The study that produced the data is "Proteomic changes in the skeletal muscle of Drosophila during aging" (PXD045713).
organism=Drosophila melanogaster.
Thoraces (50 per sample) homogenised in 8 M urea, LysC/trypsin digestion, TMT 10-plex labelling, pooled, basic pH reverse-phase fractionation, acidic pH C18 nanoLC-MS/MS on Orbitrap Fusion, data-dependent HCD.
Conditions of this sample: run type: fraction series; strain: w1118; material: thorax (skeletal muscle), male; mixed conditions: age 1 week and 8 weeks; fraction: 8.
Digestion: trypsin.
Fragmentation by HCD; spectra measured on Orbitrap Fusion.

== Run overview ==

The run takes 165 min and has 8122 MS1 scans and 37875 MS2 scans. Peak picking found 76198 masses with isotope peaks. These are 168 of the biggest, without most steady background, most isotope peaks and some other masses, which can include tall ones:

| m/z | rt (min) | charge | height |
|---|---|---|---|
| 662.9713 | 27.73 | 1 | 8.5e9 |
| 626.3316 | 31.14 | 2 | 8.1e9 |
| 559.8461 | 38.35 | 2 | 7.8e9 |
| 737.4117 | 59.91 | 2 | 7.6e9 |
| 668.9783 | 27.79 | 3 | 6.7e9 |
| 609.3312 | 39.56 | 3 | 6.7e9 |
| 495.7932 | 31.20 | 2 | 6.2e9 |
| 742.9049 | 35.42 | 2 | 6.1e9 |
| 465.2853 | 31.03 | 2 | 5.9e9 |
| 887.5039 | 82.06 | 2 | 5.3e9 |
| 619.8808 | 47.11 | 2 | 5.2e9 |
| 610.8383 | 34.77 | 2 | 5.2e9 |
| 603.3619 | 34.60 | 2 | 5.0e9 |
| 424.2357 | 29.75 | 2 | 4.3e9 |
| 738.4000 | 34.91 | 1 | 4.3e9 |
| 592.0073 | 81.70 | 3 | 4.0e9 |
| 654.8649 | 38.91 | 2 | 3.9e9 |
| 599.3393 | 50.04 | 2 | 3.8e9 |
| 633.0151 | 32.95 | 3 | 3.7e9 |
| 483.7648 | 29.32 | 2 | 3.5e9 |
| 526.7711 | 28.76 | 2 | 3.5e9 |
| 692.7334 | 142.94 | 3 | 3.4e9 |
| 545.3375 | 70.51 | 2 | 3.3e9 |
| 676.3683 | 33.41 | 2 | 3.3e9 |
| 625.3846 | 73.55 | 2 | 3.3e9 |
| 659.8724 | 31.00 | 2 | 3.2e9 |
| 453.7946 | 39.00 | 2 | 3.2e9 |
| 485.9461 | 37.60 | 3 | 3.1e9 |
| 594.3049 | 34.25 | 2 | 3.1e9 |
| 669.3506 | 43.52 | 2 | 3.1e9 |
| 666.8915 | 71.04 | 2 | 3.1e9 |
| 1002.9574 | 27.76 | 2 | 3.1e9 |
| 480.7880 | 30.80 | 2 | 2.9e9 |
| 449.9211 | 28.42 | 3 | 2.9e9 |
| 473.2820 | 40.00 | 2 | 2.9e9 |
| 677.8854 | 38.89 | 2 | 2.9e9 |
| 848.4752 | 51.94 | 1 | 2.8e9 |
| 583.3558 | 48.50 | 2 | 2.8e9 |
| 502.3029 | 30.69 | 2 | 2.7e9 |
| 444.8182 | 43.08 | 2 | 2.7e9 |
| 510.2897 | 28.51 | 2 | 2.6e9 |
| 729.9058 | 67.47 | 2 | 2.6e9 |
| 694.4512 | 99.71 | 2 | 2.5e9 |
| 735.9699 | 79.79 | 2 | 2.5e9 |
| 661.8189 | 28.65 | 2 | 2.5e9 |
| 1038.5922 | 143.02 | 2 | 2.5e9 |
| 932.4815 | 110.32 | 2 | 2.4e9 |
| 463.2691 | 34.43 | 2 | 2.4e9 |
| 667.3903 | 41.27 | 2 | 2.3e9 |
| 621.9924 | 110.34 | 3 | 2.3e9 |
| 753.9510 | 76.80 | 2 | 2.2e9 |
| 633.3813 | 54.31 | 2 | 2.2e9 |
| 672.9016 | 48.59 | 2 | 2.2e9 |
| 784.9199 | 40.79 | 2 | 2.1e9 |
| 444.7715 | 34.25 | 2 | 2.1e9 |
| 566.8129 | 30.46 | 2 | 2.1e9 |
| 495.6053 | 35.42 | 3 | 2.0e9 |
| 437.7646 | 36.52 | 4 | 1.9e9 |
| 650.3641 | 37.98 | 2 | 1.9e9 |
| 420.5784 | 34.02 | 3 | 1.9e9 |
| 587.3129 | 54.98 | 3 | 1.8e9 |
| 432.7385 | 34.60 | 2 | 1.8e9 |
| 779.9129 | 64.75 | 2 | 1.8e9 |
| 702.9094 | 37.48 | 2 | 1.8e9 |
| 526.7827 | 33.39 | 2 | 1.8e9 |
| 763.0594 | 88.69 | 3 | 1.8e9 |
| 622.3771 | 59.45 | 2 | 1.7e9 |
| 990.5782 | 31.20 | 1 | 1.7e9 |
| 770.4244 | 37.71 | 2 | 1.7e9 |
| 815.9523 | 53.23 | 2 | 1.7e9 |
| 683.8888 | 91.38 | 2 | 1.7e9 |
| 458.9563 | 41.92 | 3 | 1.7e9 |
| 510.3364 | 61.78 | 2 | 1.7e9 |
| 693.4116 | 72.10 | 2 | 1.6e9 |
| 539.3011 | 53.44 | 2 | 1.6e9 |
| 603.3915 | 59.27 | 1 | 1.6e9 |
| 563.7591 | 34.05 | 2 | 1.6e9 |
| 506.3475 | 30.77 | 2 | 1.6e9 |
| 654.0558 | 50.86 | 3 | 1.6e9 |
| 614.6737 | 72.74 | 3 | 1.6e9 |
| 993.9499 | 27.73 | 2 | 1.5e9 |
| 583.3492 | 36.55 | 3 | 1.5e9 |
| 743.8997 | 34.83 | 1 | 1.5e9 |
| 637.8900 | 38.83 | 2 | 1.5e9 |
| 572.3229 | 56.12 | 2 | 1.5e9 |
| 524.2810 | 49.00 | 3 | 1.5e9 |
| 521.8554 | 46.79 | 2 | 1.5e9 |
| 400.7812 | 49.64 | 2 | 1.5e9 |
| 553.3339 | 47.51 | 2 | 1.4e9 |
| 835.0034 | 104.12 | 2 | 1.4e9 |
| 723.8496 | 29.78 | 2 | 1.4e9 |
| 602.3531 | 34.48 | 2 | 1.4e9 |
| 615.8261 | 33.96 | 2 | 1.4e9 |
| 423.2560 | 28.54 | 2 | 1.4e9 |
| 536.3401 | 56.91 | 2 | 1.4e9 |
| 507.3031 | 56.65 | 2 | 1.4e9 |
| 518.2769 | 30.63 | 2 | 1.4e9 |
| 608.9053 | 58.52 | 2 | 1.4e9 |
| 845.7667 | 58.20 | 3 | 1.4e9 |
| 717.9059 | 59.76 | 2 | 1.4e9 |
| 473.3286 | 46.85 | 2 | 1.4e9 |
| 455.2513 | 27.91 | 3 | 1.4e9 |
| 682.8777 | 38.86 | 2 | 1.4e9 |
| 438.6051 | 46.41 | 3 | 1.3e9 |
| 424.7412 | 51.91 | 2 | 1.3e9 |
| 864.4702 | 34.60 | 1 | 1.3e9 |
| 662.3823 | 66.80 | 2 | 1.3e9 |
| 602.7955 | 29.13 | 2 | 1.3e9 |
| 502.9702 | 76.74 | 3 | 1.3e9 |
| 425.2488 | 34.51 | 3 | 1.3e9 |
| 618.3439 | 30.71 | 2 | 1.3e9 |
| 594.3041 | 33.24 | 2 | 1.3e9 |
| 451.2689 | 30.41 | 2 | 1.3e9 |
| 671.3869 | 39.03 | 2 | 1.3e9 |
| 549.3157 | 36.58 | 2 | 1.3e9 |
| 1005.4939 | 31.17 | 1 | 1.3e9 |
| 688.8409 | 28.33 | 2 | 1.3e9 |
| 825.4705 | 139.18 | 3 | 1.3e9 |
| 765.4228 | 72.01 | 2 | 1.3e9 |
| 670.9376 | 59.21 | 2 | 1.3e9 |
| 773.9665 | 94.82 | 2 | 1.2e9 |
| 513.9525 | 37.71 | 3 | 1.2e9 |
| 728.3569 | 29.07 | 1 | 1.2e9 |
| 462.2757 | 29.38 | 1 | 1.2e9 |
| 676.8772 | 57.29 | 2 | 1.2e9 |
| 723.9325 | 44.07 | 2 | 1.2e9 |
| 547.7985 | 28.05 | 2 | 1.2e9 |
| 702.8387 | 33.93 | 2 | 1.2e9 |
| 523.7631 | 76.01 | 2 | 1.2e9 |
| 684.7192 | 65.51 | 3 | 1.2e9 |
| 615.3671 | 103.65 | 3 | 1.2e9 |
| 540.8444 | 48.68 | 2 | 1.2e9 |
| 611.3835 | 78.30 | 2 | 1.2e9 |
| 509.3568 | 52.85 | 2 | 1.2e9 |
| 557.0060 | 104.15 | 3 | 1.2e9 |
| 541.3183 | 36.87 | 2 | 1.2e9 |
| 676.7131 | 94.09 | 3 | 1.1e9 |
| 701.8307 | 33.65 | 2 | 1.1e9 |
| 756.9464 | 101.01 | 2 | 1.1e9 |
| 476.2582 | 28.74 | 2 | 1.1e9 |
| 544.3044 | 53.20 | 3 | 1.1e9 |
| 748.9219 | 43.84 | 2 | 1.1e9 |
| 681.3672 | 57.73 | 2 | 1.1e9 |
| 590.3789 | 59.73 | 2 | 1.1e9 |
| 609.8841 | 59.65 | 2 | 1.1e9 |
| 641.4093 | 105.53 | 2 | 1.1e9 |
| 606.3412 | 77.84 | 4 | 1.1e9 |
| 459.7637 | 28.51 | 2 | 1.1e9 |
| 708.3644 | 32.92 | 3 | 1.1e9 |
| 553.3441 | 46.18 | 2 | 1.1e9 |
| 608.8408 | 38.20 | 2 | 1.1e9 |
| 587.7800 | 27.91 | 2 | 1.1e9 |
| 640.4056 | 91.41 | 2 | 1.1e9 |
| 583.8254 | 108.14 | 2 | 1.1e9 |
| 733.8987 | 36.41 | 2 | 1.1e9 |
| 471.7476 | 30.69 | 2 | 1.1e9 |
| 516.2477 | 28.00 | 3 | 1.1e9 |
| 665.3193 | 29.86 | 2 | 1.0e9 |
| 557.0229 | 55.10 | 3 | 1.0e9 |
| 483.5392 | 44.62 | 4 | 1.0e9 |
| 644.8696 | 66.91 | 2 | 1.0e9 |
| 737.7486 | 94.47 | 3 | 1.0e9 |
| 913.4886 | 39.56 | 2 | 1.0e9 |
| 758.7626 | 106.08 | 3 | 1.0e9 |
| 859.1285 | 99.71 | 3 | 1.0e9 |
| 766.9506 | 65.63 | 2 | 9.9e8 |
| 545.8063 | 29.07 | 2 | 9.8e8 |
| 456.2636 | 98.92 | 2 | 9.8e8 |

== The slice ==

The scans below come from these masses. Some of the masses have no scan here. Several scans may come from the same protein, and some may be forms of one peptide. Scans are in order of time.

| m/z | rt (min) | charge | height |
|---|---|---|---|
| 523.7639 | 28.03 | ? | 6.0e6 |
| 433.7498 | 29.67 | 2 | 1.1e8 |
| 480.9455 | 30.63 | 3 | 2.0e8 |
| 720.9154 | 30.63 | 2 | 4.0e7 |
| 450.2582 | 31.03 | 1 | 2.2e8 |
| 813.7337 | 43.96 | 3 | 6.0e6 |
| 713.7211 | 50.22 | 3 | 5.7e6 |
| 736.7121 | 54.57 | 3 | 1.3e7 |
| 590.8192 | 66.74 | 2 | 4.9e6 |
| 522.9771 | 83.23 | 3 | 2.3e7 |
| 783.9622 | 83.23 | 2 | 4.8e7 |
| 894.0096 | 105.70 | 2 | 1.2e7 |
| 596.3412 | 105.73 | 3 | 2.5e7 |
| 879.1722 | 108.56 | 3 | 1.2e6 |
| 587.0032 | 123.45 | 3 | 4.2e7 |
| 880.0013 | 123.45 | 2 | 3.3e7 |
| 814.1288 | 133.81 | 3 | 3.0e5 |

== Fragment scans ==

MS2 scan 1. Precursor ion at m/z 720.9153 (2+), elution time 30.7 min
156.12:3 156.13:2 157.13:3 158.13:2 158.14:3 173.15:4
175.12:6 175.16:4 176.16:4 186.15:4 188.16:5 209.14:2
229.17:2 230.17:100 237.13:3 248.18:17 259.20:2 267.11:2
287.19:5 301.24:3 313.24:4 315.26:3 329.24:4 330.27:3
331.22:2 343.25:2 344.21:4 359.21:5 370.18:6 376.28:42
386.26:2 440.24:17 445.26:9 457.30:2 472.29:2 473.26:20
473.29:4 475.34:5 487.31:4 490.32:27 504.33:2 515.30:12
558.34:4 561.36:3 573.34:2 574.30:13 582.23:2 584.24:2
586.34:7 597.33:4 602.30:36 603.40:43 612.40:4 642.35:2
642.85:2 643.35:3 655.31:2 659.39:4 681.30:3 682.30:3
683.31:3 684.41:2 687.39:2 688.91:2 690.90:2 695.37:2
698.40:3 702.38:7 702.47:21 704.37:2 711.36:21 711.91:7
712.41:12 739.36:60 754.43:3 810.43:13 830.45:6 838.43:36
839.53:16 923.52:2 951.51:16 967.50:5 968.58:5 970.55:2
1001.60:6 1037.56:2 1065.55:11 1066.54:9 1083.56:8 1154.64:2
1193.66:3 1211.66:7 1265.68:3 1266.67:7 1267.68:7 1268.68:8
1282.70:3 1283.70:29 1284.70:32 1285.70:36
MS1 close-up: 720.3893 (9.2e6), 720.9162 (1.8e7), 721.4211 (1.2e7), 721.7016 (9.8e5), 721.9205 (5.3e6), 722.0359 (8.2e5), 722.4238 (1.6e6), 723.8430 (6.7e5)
Interpreted peaks:
376.28,y1 +K[TMT6plex]
490.32,y2 +N
603.40,y3 +L
702.47,y4 +V
839.53,y5 +H
968.58,y6 +E
1154.64,y8 +GE
287.19,b1 +[TMT6plex]-G
344.21,b2 +G
473.26,b3 +E
602.30,b4 +E
739.36,b5 +H
370.18,b5(2+)
838.43,b6 +V
951.51,b7 +L
1065.55,b8 +N
473.29,y2-NH3
259.20,a1
445.26,a3
574.30,a4
711.36,a5
810.43,a6
923.52,a7
1037.56,a8
711.91,prec-H2O(2+)
712.41,prec-NH3(2+)
209.14,internal-HV-CO
237.13,internal-HV
267.11,internal-EH
230.17,intact tag
Leading candidate: [TMT6plex]-GGEEHVLNK[TMT6plex], confident

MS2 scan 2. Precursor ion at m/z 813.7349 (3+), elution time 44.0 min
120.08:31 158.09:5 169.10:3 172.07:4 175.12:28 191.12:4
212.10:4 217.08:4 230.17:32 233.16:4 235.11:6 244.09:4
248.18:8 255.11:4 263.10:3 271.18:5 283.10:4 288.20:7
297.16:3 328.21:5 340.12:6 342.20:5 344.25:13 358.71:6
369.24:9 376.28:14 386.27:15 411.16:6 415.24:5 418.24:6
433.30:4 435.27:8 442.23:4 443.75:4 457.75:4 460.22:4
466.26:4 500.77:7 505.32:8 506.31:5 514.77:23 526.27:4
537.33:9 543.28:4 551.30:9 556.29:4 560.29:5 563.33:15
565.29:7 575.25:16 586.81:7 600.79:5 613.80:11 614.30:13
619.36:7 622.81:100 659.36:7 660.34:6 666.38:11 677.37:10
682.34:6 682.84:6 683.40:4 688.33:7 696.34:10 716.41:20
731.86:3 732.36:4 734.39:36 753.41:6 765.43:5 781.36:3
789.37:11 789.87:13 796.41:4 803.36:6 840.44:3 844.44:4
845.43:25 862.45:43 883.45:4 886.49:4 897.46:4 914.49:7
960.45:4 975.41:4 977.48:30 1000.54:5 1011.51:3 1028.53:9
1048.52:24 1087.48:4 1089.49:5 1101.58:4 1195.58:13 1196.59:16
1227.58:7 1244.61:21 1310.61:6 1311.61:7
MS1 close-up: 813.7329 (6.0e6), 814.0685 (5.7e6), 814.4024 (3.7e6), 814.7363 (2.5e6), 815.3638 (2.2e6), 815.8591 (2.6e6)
Interpreted peaks:
175.12,y1 +R
288.20,y2 +L
435.27,y3 +F
506.31,y4 +A
563.33,y5 +G
677.37,y6 +N
734.39,y7 +G
862.45,y8 +Q
977.48,y9 +D
1048.52,y10 +A
1195.58,y11 +F
1310.61,y12 +D
386.27,b1 +[TMT6plex]-R
683.40,b4 +PAE
342.20,b4(2+)
914.49,b7 +SSG
457.75,b7(2+)
1028.53,b8 +N
514.77,b8(2+)
565.29,b9(2+) +T
1244.61,b10 +D
622.81,b10(2+)
696.34,b11(2+) +F
731.86,b12(2+) +A
789.37,b13(2+) +D
158.09,y1-NH3
271.18,y2-NH3
418.24,y3-NH3
660.34,y6-NH3
845.43,y8-NH3
960.45,y9-NH3
537.33,b3-NH3
666.38,b4-NH3
753.41,b5-NH3
840.44,b6-NH3
897.46,b7-NH3
1011.51,b8-NH3
556.29,b9-H2O(2+)
1227.58,b10-NH3
613.80,b10-H2O(2+)
614.30,b10-NH3(2+)
886.49,a7
1000.54,a8
169.10,internal-PA
172.07,internal-GN
217.08,internal-ES
235.11,internal-DF-CO
244.09,internal-DQ
263.10,internal-DF
120.08,imm F
230.17,intact tag
732.36,b12(2+) isotope
789.87,b13(2+) isotope
1196.59,y11 isotope
1311.61,y12 isotope
Leading candidate: [TMT6plex]-RPAESSGNTDFADQGNGAFLR, confident

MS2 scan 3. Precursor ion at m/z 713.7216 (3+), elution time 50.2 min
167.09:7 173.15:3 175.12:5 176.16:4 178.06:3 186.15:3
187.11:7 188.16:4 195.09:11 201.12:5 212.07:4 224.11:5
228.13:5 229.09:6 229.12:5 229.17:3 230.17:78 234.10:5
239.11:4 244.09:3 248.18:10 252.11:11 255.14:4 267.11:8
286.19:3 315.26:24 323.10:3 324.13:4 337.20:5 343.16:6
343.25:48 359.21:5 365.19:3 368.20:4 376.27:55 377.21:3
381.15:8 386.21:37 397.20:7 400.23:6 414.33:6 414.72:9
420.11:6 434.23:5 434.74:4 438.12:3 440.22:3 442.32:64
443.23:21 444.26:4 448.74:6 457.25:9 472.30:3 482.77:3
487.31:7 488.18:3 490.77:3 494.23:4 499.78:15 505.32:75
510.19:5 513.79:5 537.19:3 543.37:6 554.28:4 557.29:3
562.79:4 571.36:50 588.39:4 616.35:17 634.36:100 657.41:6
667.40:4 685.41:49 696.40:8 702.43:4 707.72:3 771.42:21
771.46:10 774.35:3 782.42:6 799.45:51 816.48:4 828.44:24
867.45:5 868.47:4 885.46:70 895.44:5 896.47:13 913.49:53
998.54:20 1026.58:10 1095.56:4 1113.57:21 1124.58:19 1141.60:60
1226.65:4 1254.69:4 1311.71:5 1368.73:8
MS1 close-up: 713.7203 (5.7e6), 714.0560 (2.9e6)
Interpreted peaks:
376.27,y1 +K[TMT6plex]
505.32,y2 +E
634.36,y3 +E
771.42,y4 +H
386.21,y4(2+)
828.44,y5 +G
414.72,y5(2+)
885.46,y6 +G
443.23,y6(2+)
998.54,y7 +I
499.78,y7(2+)
1113.57,y8 +D
557.29,y8(2+)
1226.65,y9 +L
343.25,b1 +[TMT6plex]-I
442.32,b2 +V
571.36,b3 +E
685.41,b4 +N
799.45,b5 +N
913.49,b6 +N
1026.58,b7 +L
1141.60,b8 +D
1254.69,b9 +I
1311.71,b10 +G
1368.73,b11 +G
487.31,y2-H2O
616.35,y3-H2O
377.21,y4-H2O(2+)
867.45,y6-H2O
434.23,y6-H2O(2+)
490.77,y7-H2O(2+)
1095.56,y8-H2O
667.40,b4-H2O
782.42,b5-NH3
896.47,b6-NH3
1124.58,b8-NH3
315.26,a1
414.33,a2
543.37,a3
657.41,a4
771.46,a5
707.72,prec-H2O(3+)
167.09,internal-GH-CO
195.09,internal-GH
201.12,internal-VE-CO
228.13,internal-NL
229.09,internal-NN
229.12,internal-VE
239.11,internal-HE-CO
244.09,internal-EN
252.11,internal-GGH
267.11,internal-HE
324.13,internal-GHE
343.16,internal-VEN
365.19,internal-IGGH
381.15,internal-GGHE
230.17,intact tag
Leading candidate: [TMT6plex]-IVENNNLDIGGHEEK[TMT6plex], confident

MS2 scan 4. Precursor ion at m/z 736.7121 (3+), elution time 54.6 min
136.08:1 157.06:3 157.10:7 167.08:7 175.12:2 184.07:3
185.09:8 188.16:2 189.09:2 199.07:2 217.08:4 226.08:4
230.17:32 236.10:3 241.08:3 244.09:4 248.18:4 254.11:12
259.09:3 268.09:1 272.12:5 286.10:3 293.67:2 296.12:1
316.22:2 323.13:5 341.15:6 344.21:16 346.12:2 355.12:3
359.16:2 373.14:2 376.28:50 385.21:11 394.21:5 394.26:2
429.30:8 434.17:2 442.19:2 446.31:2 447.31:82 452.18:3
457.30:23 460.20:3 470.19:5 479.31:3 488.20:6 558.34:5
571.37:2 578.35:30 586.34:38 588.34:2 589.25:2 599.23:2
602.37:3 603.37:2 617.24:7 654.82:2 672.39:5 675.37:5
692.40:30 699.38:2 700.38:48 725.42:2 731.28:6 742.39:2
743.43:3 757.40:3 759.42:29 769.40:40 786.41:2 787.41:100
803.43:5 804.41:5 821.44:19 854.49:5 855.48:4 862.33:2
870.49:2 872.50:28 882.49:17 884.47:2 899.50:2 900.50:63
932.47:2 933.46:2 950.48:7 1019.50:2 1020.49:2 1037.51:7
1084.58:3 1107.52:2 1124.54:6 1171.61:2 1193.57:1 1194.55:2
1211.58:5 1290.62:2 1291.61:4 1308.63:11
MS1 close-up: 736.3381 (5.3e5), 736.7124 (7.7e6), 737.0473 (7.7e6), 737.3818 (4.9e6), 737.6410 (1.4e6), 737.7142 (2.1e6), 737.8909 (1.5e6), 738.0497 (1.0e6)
Interpreted peaks:
376.28,y1 +K[TMT6plex]
447.31,y2 +A
578.35,y3 +M
692.40,y4 +N
821.44,y5 +E
950.48,y6 +E
1037.51,y7 +S
1124.54,y8 +S
1211.58,y9 +S
1308.63,y10 +P
654.82,y10(2+)
344.21,b1 +[TMT6plex]-N
457.30,b2 +L
586.34,b3 +E
700.38,b4 +N
787.41,b5 +S
900.50,b6 +L
1084.58,b8 +PS
1171.61,b9 +S
675.37,y4-NH3
803.43,y5-H2O
804.41,y5-NH3
932.47,y6-H2O
933.46,y6-NH3
1019.50,y7-H2O
1020.49,y7-NH3
1107.52,y8-NH3
1193.57,y9-H2O
1194.55,y9-NH3
1290.62,y10-H2O
1291.61,y10-NH3
769.40,b5-H2O
882.49,b6-H2O
316.22,a1
429.30,a2
558.34,a3
672.39,a4
759.42,a5
872.50,a6
157.10,internal-PS-CO
167.08,internal-PS-H2O
185.09,internal-PS
189.09,internal-SE-CO
199.07,internal-SE-H2O
217.08,internal-SE
226.08,internal-EN-H2O
241.08,internal-EE-H2O
244.09,internal-EN
254.11,internal-PSS-H2O
259.09,internal-EE
272.12,internal-PSS
346.12,internal-SEE
355.12,internal-EEN-H2O
359.16,internal-PSSS
373.14,internal-EEN
385.21,internal-SLPS
488.20,internal-PSSSE
617.24,internal-PSSSEE
230.17,intact tag
Leading candidate: [TMT6plex]-NLENSLPSSSEENMAK[TMT6plex], confident

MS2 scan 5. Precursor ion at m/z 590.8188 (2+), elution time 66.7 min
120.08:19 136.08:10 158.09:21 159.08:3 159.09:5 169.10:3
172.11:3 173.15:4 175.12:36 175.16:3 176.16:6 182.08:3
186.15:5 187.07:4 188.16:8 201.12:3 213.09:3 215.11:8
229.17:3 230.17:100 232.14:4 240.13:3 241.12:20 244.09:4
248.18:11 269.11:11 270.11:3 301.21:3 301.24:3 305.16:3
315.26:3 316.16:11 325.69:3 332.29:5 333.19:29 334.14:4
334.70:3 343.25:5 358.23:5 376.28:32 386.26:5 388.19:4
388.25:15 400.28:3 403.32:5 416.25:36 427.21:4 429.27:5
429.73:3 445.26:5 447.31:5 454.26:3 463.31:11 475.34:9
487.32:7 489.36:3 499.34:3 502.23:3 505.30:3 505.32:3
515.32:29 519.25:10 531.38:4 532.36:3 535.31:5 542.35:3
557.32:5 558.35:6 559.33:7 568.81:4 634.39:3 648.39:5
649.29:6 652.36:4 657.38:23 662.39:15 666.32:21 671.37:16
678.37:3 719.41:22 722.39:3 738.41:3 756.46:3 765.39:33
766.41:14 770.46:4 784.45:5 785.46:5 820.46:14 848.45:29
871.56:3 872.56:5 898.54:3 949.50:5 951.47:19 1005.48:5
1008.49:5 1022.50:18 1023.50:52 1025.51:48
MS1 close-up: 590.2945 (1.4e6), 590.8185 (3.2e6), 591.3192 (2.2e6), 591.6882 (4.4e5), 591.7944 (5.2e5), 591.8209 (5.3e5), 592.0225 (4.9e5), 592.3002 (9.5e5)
Interpreted peaks:
175.12,y1 +R
232.14,y2 +G
333.19,y3 +T
519.25,y5 +GE
666.32,y6 +F
765.39,y7 +V
416.25,b1 +[TMT6plex]-W
515.32,b2 +V
662.39,b3 +F
719.41,b4 +G
848.45,b5 +E
949.50,b6 +T
158.09,y1-NH3
215.11,y2-NH3
316.16,y3-NH3
502.23,y5-NH3
649.29,y6-NH3
388.25,a1
487.32,a2
634.39,a3
820.46,a5
334.14,internal-FGE
120.08,imm F
159.09,imm W
230.17,intact tag
Leading candidate: [TMT6plex]-WVFGETGR, confident

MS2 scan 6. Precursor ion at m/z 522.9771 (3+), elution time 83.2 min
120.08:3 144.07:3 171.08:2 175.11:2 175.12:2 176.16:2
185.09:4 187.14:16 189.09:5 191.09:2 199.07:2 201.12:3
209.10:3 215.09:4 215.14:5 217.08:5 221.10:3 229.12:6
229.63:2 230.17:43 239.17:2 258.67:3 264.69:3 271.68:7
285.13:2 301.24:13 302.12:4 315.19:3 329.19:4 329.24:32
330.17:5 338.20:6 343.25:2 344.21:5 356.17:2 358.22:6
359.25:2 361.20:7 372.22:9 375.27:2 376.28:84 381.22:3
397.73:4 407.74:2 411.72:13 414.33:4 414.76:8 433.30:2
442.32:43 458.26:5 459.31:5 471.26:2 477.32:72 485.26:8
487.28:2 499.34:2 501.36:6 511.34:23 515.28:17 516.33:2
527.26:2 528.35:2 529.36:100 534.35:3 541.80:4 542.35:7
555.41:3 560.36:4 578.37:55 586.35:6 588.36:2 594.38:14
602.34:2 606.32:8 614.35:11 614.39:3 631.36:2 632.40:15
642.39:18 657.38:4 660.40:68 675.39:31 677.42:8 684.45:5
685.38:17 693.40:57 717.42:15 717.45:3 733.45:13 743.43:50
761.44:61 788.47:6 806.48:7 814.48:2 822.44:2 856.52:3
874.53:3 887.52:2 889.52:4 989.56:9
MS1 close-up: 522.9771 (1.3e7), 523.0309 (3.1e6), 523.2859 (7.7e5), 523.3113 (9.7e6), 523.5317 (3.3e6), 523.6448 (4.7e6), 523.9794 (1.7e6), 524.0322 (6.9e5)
Interpreted peaks:
376.28,y1 +K[TMT6plex]
477.32,y2 +T
239.17,y2(2+)
578.37,y3 +T
693.40,y4 +D
806.48,y5 +L
329.24,b1 +[TMT6plex]-V
442.32,b2 +L
529.36,b3 +S
660.40,b4 +M
761.44,b5 +T
874.53,b6 +L
989.56,b7 +D
359.25,y1-NH3
459.31,y2-H2O
560.36,y3-H2O
675.39,y4-H2O
338.20,y4-H2O(2+)
788.47,y5-H2O
889.52,y6-H2O
511.34,b3-H2O
642.39,b4-H2O
743.43,b5-H2O
856.52,b6-H2O
301.24,a1
414.33,a2
501.36,a3
632.40,a4
733.45,a5
187.14,internal-TL-CO
189.09,internal-DT-CO
199.07,internal-DT-H2O
201.12,internal-LS
215.14,internal-TL
217.08,internal-DT
229.12,internal-LD
330.17,internal-TLD
230.17,intact tag
Leading candidate: [TMT6plex]-VLSMTLDTTK[TMT6plex], confident

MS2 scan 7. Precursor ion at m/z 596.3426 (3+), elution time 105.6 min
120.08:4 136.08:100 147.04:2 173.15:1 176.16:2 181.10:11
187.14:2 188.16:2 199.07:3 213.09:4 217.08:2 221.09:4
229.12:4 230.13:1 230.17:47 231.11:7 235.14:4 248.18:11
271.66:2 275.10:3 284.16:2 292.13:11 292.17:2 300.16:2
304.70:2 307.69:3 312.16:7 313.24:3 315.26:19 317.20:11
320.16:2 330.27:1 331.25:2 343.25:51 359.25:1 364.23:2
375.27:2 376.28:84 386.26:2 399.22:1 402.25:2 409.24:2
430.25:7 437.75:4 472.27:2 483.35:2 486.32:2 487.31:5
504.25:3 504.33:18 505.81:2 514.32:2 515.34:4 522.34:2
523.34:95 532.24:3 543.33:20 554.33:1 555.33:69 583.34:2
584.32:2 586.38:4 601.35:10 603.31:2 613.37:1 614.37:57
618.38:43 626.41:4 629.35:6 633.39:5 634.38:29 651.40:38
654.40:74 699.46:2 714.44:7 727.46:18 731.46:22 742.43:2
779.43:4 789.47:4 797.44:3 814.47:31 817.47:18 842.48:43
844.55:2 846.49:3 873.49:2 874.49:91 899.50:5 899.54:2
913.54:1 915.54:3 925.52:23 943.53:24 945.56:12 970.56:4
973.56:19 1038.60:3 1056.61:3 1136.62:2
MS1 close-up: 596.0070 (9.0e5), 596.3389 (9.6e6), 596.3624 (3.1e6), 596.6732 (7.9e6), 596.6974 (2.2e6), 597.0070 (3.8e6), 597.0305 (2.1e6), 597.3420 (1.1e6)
Interpreted peaks:
376.28,y1 +K[TMT6plex]
523.34,y2 +F
651.40,y3 +Q
814.47,y4 +Y
913.54,y5 +V
970.56,y6 +G
343.25,b1 +[TMT6plex]-I
555.33,b3 +PD
654.40,b4 +V
817.47,b5 +Y
874.49,b6 +G
973.56,b7 +V
1136.62,b8 +Y
359.25,y1-NH3
633.39,y3-H2O
634.38,y3-NH3
797.44,y4-NH3
399.22,y4-NH3(2+)
315.26,a1
626.41,a4
789.47,a5
846.49,a6
945.56,a7
213.09,internal-PD
221.09,internal-YG
292.13,internal-YQ
312.16,internal-PDV
320.16,internal-VYG
532.24,internal-PDVYG
120.08,imm F
136.08,imm Y
230.17,intact tag
Leading candidate: [TMT6plex]-IPDVYGVYQFK[TMT6plex], confident

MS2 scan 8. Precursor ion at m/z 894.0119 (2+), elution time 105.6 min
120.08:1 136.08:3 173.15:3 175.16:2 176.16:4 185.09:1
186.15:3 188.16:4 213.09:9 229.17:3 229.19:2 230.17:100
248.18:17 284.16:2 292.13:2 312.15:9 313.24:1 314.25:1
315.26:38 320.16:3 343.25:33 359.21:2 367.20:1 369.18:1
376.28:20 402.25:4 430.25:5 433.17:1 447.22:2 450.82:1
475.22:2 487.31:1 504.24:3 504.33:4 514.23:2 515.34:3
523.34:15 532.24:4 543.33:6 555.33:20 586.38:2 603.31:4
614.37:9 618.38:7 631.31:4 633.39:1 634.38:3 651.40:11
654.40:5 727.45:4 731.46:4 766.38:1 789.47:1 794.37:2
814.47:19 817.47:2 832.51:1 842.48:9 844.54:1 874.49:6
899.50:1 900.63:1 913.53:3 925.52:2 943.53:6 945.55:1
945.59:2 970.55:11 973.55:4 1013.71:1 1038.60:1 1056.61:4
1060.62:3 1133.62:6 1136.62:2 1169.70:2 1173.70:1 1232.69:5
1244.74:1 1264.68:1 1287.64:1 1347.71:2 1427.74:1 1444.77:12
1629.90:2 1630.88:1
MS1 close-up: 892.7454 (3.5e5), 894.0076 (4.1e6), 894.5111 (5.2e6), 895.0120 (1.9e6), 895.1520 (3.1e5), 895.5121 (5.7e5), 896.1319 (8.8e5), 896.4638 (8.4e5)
Same neutral mass as scan 7, at another charge and at about the same time. Recurring here: that scan's b7, b8, y1, y2, y3, y4, y5 and y6.
Interpreted peaks:
376.28,y1 +K[TMT6plex]
523.34,y2 +F
651.40,y3 +Q
814.47,y4 +Y
913.53,y5 +V
970.55,y6 +G
1133.62,y7 +Y
1232.69,y8 +V
1347.71,y9 +D
1444.77,y10 +P
343.25,b1 +[TMT6plex]-I
555.33,b3 +PD
654.40,b4 +V
817.47,b5 +Y
874.49,b6 +G
973.55,b7 +V
1136.62,b8 +Y
1264.68,b9 +Q
633.39,y3-H2O
634.38,y3-NH3
1427.74,y10-NH3
315.26,a1
789.47,a5
945.55,a7
185.09,internal-PD-CO
213.09,internal-PD
292.13,internal-YQ
312.15,internal-PDV
320.16,internal-VYG
475.22,internal-PDVY
532.24,internal-PDVYG
631.31,internal-PDVYGV
120.08,imm F
136.08,imm Y
230.17,intact tag
Leading candidate: [TMT6plex]-IPDVYGVYQFK[TMT6plex], confident

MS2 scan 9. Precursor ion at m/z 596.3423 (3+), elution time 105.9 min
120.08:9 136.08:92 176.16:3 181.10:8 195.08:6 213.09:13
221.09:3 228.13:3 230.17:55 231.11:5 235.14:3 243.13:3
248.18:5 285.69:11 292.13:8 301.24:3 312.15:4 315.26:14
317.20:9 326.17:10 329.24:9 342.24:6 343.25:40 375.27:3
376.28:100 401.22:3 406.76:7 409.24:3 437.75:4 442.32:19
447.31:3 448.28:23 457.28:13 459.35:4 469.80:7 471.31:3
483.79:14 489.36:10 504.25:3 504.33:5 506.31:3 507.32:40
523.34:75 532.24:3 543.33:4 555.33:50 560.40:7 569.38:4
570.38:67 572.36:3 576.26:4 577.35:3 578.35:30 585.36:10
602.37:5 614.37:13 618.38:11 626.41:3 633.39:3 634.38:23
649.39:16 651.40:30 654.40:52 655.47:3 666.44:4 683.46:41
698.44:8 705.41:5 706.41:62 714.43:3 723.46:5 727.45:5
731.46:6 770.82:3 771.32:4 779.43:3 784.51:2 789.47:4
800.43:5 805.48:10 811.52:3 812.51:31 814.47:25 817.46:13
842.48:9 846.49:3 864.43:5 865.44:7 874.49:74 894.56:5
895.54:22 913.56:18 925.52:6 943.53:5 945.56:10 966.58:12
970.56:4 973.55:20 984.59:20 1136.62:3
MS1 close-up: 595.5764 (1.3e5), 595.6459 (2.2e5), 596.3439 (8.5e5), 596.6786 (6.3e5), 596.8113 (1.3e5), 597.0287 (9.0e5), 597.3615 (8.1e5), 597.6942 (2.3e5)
Same precursor as scan 7 and at about the same time. The peaks in common include scan 7's b6, b7, b8, y1, y2, y3, y4 and y6.
Interpreted peaks:
376.28,y1 +K[TMT6plex]
523.34,y2 +F
651.40,y3 +Q
814.47,y4 +Y
970.56,y6 +GV
343.25,b1 +[TMT6plex]-I
555.33,b3 +PD
654.40,b4 +V
817.46,b5 +Y
874.49,b6 +G
973.55,b7 +V
1136.62,b8 +Y
506.31,y2-NH3
633.39,y3-H2O
634.38,y3-NH3
315.26,a1
626.41,a4
789.47,a5
846.49,a6
945.56,a7
213.09,internal-PD
221.09,internal-YG
292.13,internal-YQ
312.15,internal-PDV
532.24,internal-PDVYG
120.08,imm F
136.08,imm Y
230.17,intact tag
Leading candidate: [TMT6plex]-IPDVYGVYQFK[TMT6plex], confident
Likely also present: [TMT6plex]-VIQLETAVGAAMK[TMT6plex] (3+), giving b2 442.32, y2 507.32, b3 570.38, y3 578.35, y4 649.39, b4 683.46, y5 706.41, y6 805.48, b5 812.51, b6 913.56, b7 984.59

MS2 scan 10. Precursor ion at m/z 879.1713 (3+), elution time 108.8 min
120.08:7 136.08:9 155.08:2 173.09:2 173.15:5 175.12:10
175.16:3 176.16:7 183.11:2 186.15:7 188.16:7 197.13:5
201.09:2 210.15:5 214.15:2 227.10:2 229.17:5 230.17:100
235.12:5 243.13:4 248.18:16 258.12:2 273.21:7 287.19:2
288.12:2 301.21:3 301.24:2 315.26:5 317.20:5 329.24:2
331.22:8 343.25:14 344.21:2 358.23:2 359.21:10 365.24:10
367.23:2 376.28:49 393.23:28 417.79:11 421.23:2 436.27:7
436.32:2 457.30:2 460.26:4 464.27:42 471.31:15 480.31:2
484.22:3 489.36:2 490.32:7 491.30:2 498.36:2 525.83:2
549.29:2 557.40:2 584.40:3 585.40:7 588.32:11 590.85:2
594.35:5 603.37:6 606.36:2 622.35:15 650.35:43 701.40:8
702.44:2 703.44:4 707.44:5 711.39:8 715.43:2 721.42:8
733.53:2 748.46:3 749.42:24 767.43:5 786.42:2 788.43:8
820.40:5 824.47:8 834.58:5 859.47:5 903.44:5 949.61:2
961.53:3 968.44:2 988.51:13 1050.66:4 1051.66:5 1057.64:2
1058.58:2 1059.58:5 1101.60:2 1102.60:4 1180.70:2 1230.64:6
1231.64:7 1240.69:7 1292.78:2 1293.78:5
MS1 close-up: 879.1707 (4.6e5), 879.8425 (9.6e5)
Interpreted peaks:
376.28,y1 +K[TMT6plex]
733.53,y2 +K[TMT6plex]
834.58,y3 +T
417.79,y3(2+)
949.61,y4 +D
1050.66,y5 +T
525.83,y5(2+)
1292.78,y7 +LE
703.44,y8(2+) +L
359.21,b1 +[TMT6plex]-E
460.26,b2 +T
588.32,b3 +Q
701.40,b4 +L
788.43,b5 +S
859.47,b6 +A
988.51,b7 +E
1101.60,b8 +I
1230.64,b9 +E
331.22,a1
288.12,internal-SAE
230.17,intact tag
1051.66,y5 isotope
1231.64,b9 isotope
Leading candidate: [TMT6plex]-ETQLSAEIELLETDTK[TMT6plex]K[TMT6plex], confident

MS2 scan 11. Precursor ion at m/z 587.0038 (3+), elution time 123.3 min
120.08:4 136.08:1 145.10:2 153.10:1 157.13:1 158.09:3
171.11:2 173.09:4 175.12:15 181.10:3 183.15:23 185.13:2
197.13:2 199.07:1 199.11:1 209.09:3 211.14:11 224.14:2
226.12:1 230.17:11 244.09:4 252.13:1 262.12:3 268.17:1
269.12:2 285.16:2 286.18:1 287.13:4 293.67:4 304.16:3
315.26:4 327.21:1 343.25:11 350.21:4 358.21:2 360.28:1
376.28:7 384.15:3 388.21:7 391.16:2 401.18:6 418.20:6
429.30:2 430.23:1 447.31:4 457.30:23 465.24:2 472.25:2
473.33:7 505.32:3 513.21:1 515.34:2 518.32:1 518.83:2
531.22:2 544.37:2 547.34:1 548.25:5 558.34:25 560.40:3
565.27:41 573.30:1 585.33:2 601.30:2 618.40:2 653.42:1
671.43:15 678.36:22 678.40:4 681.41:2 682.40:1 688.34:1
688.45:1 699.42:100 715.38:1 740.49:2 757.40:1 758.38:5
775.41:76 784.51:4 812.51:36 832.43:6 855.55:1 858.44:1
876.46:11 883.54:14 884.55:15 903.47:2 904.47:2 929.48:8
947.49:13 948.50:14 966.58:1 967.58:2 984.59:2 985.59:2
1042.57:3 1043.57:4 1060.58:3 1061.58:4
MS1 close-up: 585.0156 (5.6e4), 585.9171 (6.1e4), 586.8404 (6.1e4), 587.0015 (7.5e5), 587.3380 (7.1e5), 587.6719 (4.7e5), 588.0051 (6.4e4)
Interpreted peaks:
175.12,y1 +R
304.16,y2 +E
418.20,y3 +N
565.27,y4 +F
678.36,y5 +I
775.41,y6 +P
388.21,y6(2+)
876.46,y7 +T
947.49,y8 +A
1060.58,y9 +L
343.25,b1 +[TMT6plex]-L
457.30,b2 +N
699.42,b4 +EL
812.51,b5 +L
883.54,b6 +A
984.59,b7 +T
158.09,y1-NH3
287.13,y2-NH3
401.18,y3-NH3
548.25,y4-NH3
757.40,y6-H2O
758.38,y6-NH3
858.44,y7-H2O
929.48,y8-H2O
465.24,y8-H2O(2+)
1042.57,y9-H2O
681.41,b4-H2O
682.40,b4-NH3
966.58,b7-H2O
315.26,a1
429.30,a2
558.34,a3
671.43,a4
784.51,a5
855.55,a6
145.10,internal-AT-CO
157.13,internal-LA-CO
171.11,internal-TP-CO
173.09,internal-AT
181.10,internal-TP-H2O
183.15,internal-PI-CO
185.13,internal-LA
199.11,internal-TP
211.14,internal-PI
244.09,internal-NE
262.12,internal-FN
268.17,internal-LAT-H2O
286.18,internal-LAT
358.21,internal-PIF
391.16,internal-FNE
472.25,internal-PIFN
601.30,internal-PIFNE
120.08,imm F
230.17,intact tag
884.55,b6 isotope
948.50,y8 isotope
985.59,b7 isotope
1061.58,y9 isotope
Leading candidate: [TMT6plex]-LNELLATPIFNER, confident

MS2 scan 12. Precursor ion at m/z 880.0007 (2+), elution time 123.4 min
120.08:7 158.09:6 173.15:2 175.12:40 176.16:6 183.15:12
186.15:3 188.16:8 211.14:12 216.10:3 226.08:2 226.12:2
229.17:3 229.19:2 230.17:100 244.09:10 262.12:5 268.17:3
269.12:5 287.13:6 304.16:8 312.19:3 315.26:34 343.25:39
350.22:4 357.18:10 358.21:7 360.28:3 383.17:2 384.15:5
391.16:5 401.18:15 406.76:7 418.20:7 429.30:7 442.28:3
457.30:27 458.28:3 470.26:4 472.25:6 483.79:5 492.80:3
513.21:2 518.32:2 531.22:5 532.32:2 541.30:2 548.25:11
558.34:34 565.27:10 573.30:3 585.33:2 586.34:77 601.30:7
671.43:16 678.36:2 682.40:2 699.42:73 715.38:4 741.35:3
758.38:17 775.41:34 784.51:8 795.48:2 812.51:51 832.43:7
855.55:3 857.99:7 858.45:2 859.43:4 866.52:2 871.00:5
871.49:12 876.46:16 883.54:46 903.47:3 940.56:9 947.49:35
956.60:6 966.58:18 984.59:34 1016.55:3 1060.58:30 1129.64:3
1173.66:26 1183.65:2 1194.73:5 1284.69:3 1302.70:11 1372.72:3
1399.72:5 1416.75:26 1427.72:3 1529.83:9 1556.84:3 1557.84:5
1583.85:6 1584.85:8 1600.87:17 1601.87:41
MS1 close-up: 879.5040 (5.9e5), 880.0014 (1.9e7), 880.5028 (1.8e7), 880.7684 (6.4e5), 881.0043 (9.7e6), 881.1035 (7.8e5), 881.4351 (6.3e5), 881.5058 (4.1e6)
Same neutral mass as scan 11, in a different charge state and at about the same time. The peaks in common include that scan's y2, y3, y4, y5, y6, y7, y8 and y9.
Interpreted peaks:
175.12,y1 +R
304.16,y2 +E
418.20,y3 +N
565.27,y4 +F
678.36,y5 +I
775.41,y6 +P
876.46,y7 +T
947.49,y8 +A
1060.58,y9 +L
1173.66,y10 +L
1302.70,y11 +E
1416.75,y12 +N
343.25,b1 +[TMT6plex]-L
457.30,b2 +N
586.34,b3 +E
699.42,b4 +L
812.51,b5 +L
883.54,b6 +A
984.59,b7 +T
1194.73,b9 +PI
158.09,y1-NH3
287.13,y2-NH3
401.18,y3-NH3
548.25,y4-NH3
758.38,y6-NH3
858.45,y7-H2O
859.43,y7-NH3
1284.69,y11-H2O
1399.72,y12-NH3
682.40,b4-NH3
795.48,b5-NH3
866.52,b6-NH3
966.58,b7-H2O
315.26,a1
429.30,a2
558.34,a3
671.43,a4
784.51,a5
855.55,a6
956.60,a7
871.00,prec-H2O(2+)
871.49,prec-NH3(2+)
183.15,internal-PI-CO
211.14,internal-PI
216.10,internal-NE-CO
226.08,internal-NE-H2O
244.09,internal-NE
262.12,internal-FN
312.19,internal-TPI
357.18,internal-NEL
358.21,internal-PIF
391.16,internal-FNE
470.26,internal-NELL
472.25,internal-PIFN
601.30,internal-PIFNE
120.08,imm F
230.17,intact tag
Leading candidate: [TMT6plex]-LNELLATPIFNER, confident

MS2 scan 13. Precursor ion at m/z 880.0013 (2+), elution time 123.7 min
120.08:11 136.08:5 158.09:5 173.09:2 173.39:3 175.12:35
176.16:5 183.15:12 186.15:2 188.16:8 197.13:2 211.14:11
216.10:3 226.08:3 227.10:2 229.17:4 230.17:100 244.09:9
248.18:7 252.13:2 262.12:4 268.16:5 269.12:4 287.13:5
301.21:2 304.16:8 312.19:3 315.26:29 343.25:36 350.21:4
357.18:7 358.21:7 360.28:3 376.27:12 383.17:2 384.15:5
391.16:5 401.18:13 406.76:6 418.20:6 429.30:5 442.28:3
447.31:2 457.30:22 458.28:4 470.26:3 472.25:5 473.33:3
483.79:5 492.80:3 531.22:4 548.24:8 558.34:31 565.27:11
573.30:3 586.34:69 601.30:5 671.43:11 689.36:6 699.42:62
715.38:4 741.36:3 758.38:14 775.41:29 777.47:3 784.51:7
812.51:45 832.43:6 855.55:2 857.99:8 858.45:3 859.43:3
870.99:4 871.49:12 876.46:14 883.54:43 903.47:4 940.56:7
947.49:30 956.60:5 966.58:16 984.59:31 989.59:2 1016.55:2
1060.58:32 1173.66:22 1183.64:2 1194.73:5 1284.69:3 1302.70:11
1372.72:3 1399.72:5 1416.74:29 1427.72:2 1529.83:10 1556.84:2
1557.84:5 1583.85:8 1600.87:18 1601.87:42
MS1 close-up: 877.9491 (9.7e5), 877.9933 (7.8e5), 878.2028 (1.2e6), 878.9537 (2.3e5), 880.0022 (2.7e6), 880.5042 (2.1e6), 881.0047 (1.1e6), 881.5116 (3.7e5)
Same precursor as scan 12 and at about the same time. Shared peaks include scan 12's y4, y6, y7, y8, y9, y10, y11 and y12.
Interpreted peaks:
175.12,y1 +R
304.16,y2 +E
418.20,y3 +N
565.27,y4 +F
775.41,y6 +PI
876.46,y7 +T
947.49,y8 +A
1060.58,y9 +L
1173.66,y10 +L
1302.70,y11 +E
1416.74,y12 +N
343.25,b1 +[TMT6plex]-L
457.30,b2 +N
586.34,b3 +E
699.42,b4 +L
812.51,b5 +L
883.54,b6 +A
984.59,b7 +T
1194.73,b9 +PI
158.09,y1-NH3
287.13,y2-NH3
401.18,y3-NH3
548.24,y4-NH3
758.38,y6-NH3
858.45,y7-H2O
859.43,y7-NH3
1284.69,y11-H2O
1399.72,y12-NH3
966.58,b7-H2O
315.26,a1
429.30,a2
558.34,a3
671.43,a4
784.51,a5
855.55,a6
956.60,a7
870.99,prec-H2O(2+)
871.49,prec-NH3(2+)
173.09,internal-AT
183.15,internal-PI-CO
211.14,internal-PI
216.10,internal-NE-CO
226.08,internal-NE-H2O
244.09,internal-NE
262.12,internal-FN
312.19,internal-TPI
357.18,internal-NEL
358.21,internal-PIF
391.16,internal-FNE
470.26,internal-NELL
472.25,internal-PIFN
601.30,internal-PIFNE
120.08,imm F
230.17,intact tag
Leading candidate: [TMT6plex]-LNELLATPIFNER, confident

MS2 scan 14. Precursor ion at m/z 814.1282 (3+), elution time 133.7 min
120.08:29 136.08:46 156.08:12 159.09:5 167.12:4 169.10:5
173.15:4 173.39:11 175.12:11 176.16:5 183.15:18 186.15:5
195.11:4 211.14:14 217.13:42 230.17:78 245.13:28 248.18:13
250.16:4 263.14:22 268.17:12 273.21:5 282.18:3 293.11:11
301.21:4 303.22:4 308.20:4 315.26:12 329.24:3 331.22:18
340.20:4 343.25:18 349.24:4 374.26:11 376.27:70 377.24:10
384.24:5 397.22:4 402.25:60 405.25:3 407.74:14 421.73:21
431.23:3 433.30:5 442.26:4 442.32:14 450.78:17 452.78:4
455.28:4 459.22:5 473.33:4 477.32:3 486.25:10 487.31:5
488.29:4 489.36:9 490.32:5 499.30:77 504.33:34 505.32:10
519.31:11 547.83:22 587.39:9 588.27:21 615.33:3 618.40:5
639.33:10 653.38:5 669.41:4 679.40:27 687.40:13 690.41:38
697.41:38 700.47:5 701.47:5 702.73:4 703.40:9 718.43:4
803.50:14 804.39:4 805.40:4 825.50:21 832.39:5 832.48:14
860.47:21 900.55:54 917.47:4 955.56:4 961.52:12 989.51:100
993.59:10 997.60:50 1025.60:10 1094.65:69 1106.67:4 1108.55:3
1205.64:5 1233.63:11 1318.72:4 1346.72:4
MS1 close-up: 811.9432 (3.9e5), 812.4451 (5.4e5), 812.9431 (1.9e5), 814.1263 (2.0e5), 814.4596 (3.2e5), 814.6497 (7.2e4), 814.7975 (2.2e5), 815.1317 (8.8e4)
Interpreted peaks:
376.27,y1 +K[TMT6plex]
504.33,y2 +Q
690.41,y3 +W
803.50,y4 +L
900.55,y5 +P
450.78,y5(2+)
997.60,y6 +P
1094.65,y7 +P
547.83,y7(2+)
331.22,b1 +[TMT6plex]-T
402.25,b2 +A
499.30,b3 +P
697.41,b5 +PT
860.47,b6 +Y
989.51,b7 +E
1233.63,b9 +PF
1346.72,b10 +L
487.31,y2-NH3
442.26,y5-NH3(2+)
384.24,b2-H2O
679.40,b5-H2O
303.22,a1
374.26,a2
832.48,a6
961.52,a7
1205.64,a9
1318.72,a10
167.12,internal-PP-CO
169.10,internal-AP
183.15,internal-LP-CO
195.11,internal-PP
211.14,internal-LP
217.13,internal-PF-CO
245.13,internal-PF
293.11,internal-YE
308.20,internal-LPP
397.22,internal-PLW
405.25,internal-LPPP
459.22,internal-PPTY
588.27,internal-PPTYE
120.08,imm F
136.08,imm Y
159.09,imm W
230.17,intact tag
Leading candidate: [TMT6plex]-TAPPTYEPFLPPPLWQK[TMT6plex], confident

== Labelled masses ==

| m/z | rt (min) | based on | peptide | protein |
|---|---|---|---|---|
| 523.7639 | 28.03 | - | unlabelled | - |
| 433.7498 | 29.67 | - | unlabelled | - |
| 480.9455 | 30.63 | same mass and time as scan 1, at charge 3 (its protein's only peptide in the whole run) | [TMT6plex]-GGEEHVLNK[TMT6plex] | Lsp2 (rests on one peptide) |
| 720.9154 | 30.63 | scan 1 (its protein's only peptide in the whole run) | [TMT6plex]-GGEEHVLNK[TMT6plex] | Lsp2 (rests on one peptide) |
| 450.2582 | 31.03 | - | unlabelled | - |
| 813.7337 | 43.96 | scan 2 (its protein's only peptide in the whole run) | [TMT6plex]-RPAESSGNTDFADQGNGAFLR | Patr-1 (rests on one peptide) |
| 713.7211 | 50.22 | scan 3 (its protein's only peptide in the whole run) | [TMT6plex]-IVENNNLDIGGHEEK[TMT6plex] | chico (rests on one peptide) |
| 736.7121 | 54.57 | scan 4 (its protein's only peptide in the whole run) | [TMT6plex]-NLENSLPSSSEENMAK[TMT6plex] | Sarm (rests on one peptide) |
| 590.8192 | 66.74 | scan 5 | [TMT6plex]-WVFGETGR | Ost48 |
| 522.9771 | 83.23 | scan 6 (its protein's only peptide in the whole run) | [TMT6plex]-VLSMTLDTTK[TMT6plex] | Prosalpha3 (rests on one peptide) |
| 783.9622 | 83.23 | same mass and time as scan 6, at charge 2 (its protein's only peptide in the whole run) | [TMT6plex]-VLSMTLDTTK[TMT6plex] | Prosalpha3 (rests on one peptide) |
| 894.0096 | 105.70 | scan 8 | [TMT6plex]-IPDVYGVYQFK[TMT6plex] | Ost48 |
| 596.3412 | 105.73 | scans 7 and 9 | [TMT6plex]-IPDVYGVYQFK[TMT6plex] | Ost48 |
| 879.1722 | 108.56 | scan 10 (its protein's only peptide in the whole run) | [TMT6plex]-ETQLSAEIELLETDTK[TMT6plex]K[TMT6plex] | AP-2mu (rests on one peptide) |
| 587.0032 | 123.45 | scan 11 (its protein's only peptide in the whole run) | [TMT6plex]-LNELLATPIFNER | REG (rests on one peptide) |
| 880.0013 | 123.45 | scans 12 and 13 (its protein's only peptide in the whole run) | [TMT6plex]-LNELLATPIFNER | REG (rests on one peptide) |
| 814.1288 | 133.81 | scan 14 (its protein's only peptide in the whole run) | [TMT6plex]-TAPPTYEPFLPPPLWQK[TMT6plex] | RH40246p (Q8SXF2) (rests on one peptide) |

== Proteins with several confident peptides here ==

- Scans 5, 7, 8 and 9: 2 peptides of Dolichyl-diphosphooligosaccharide--protein glycosyltransferase 48 kDa subunit (Ost48, Q24319). These scans cover residues 280-287 and 365-375 of its 449 residues.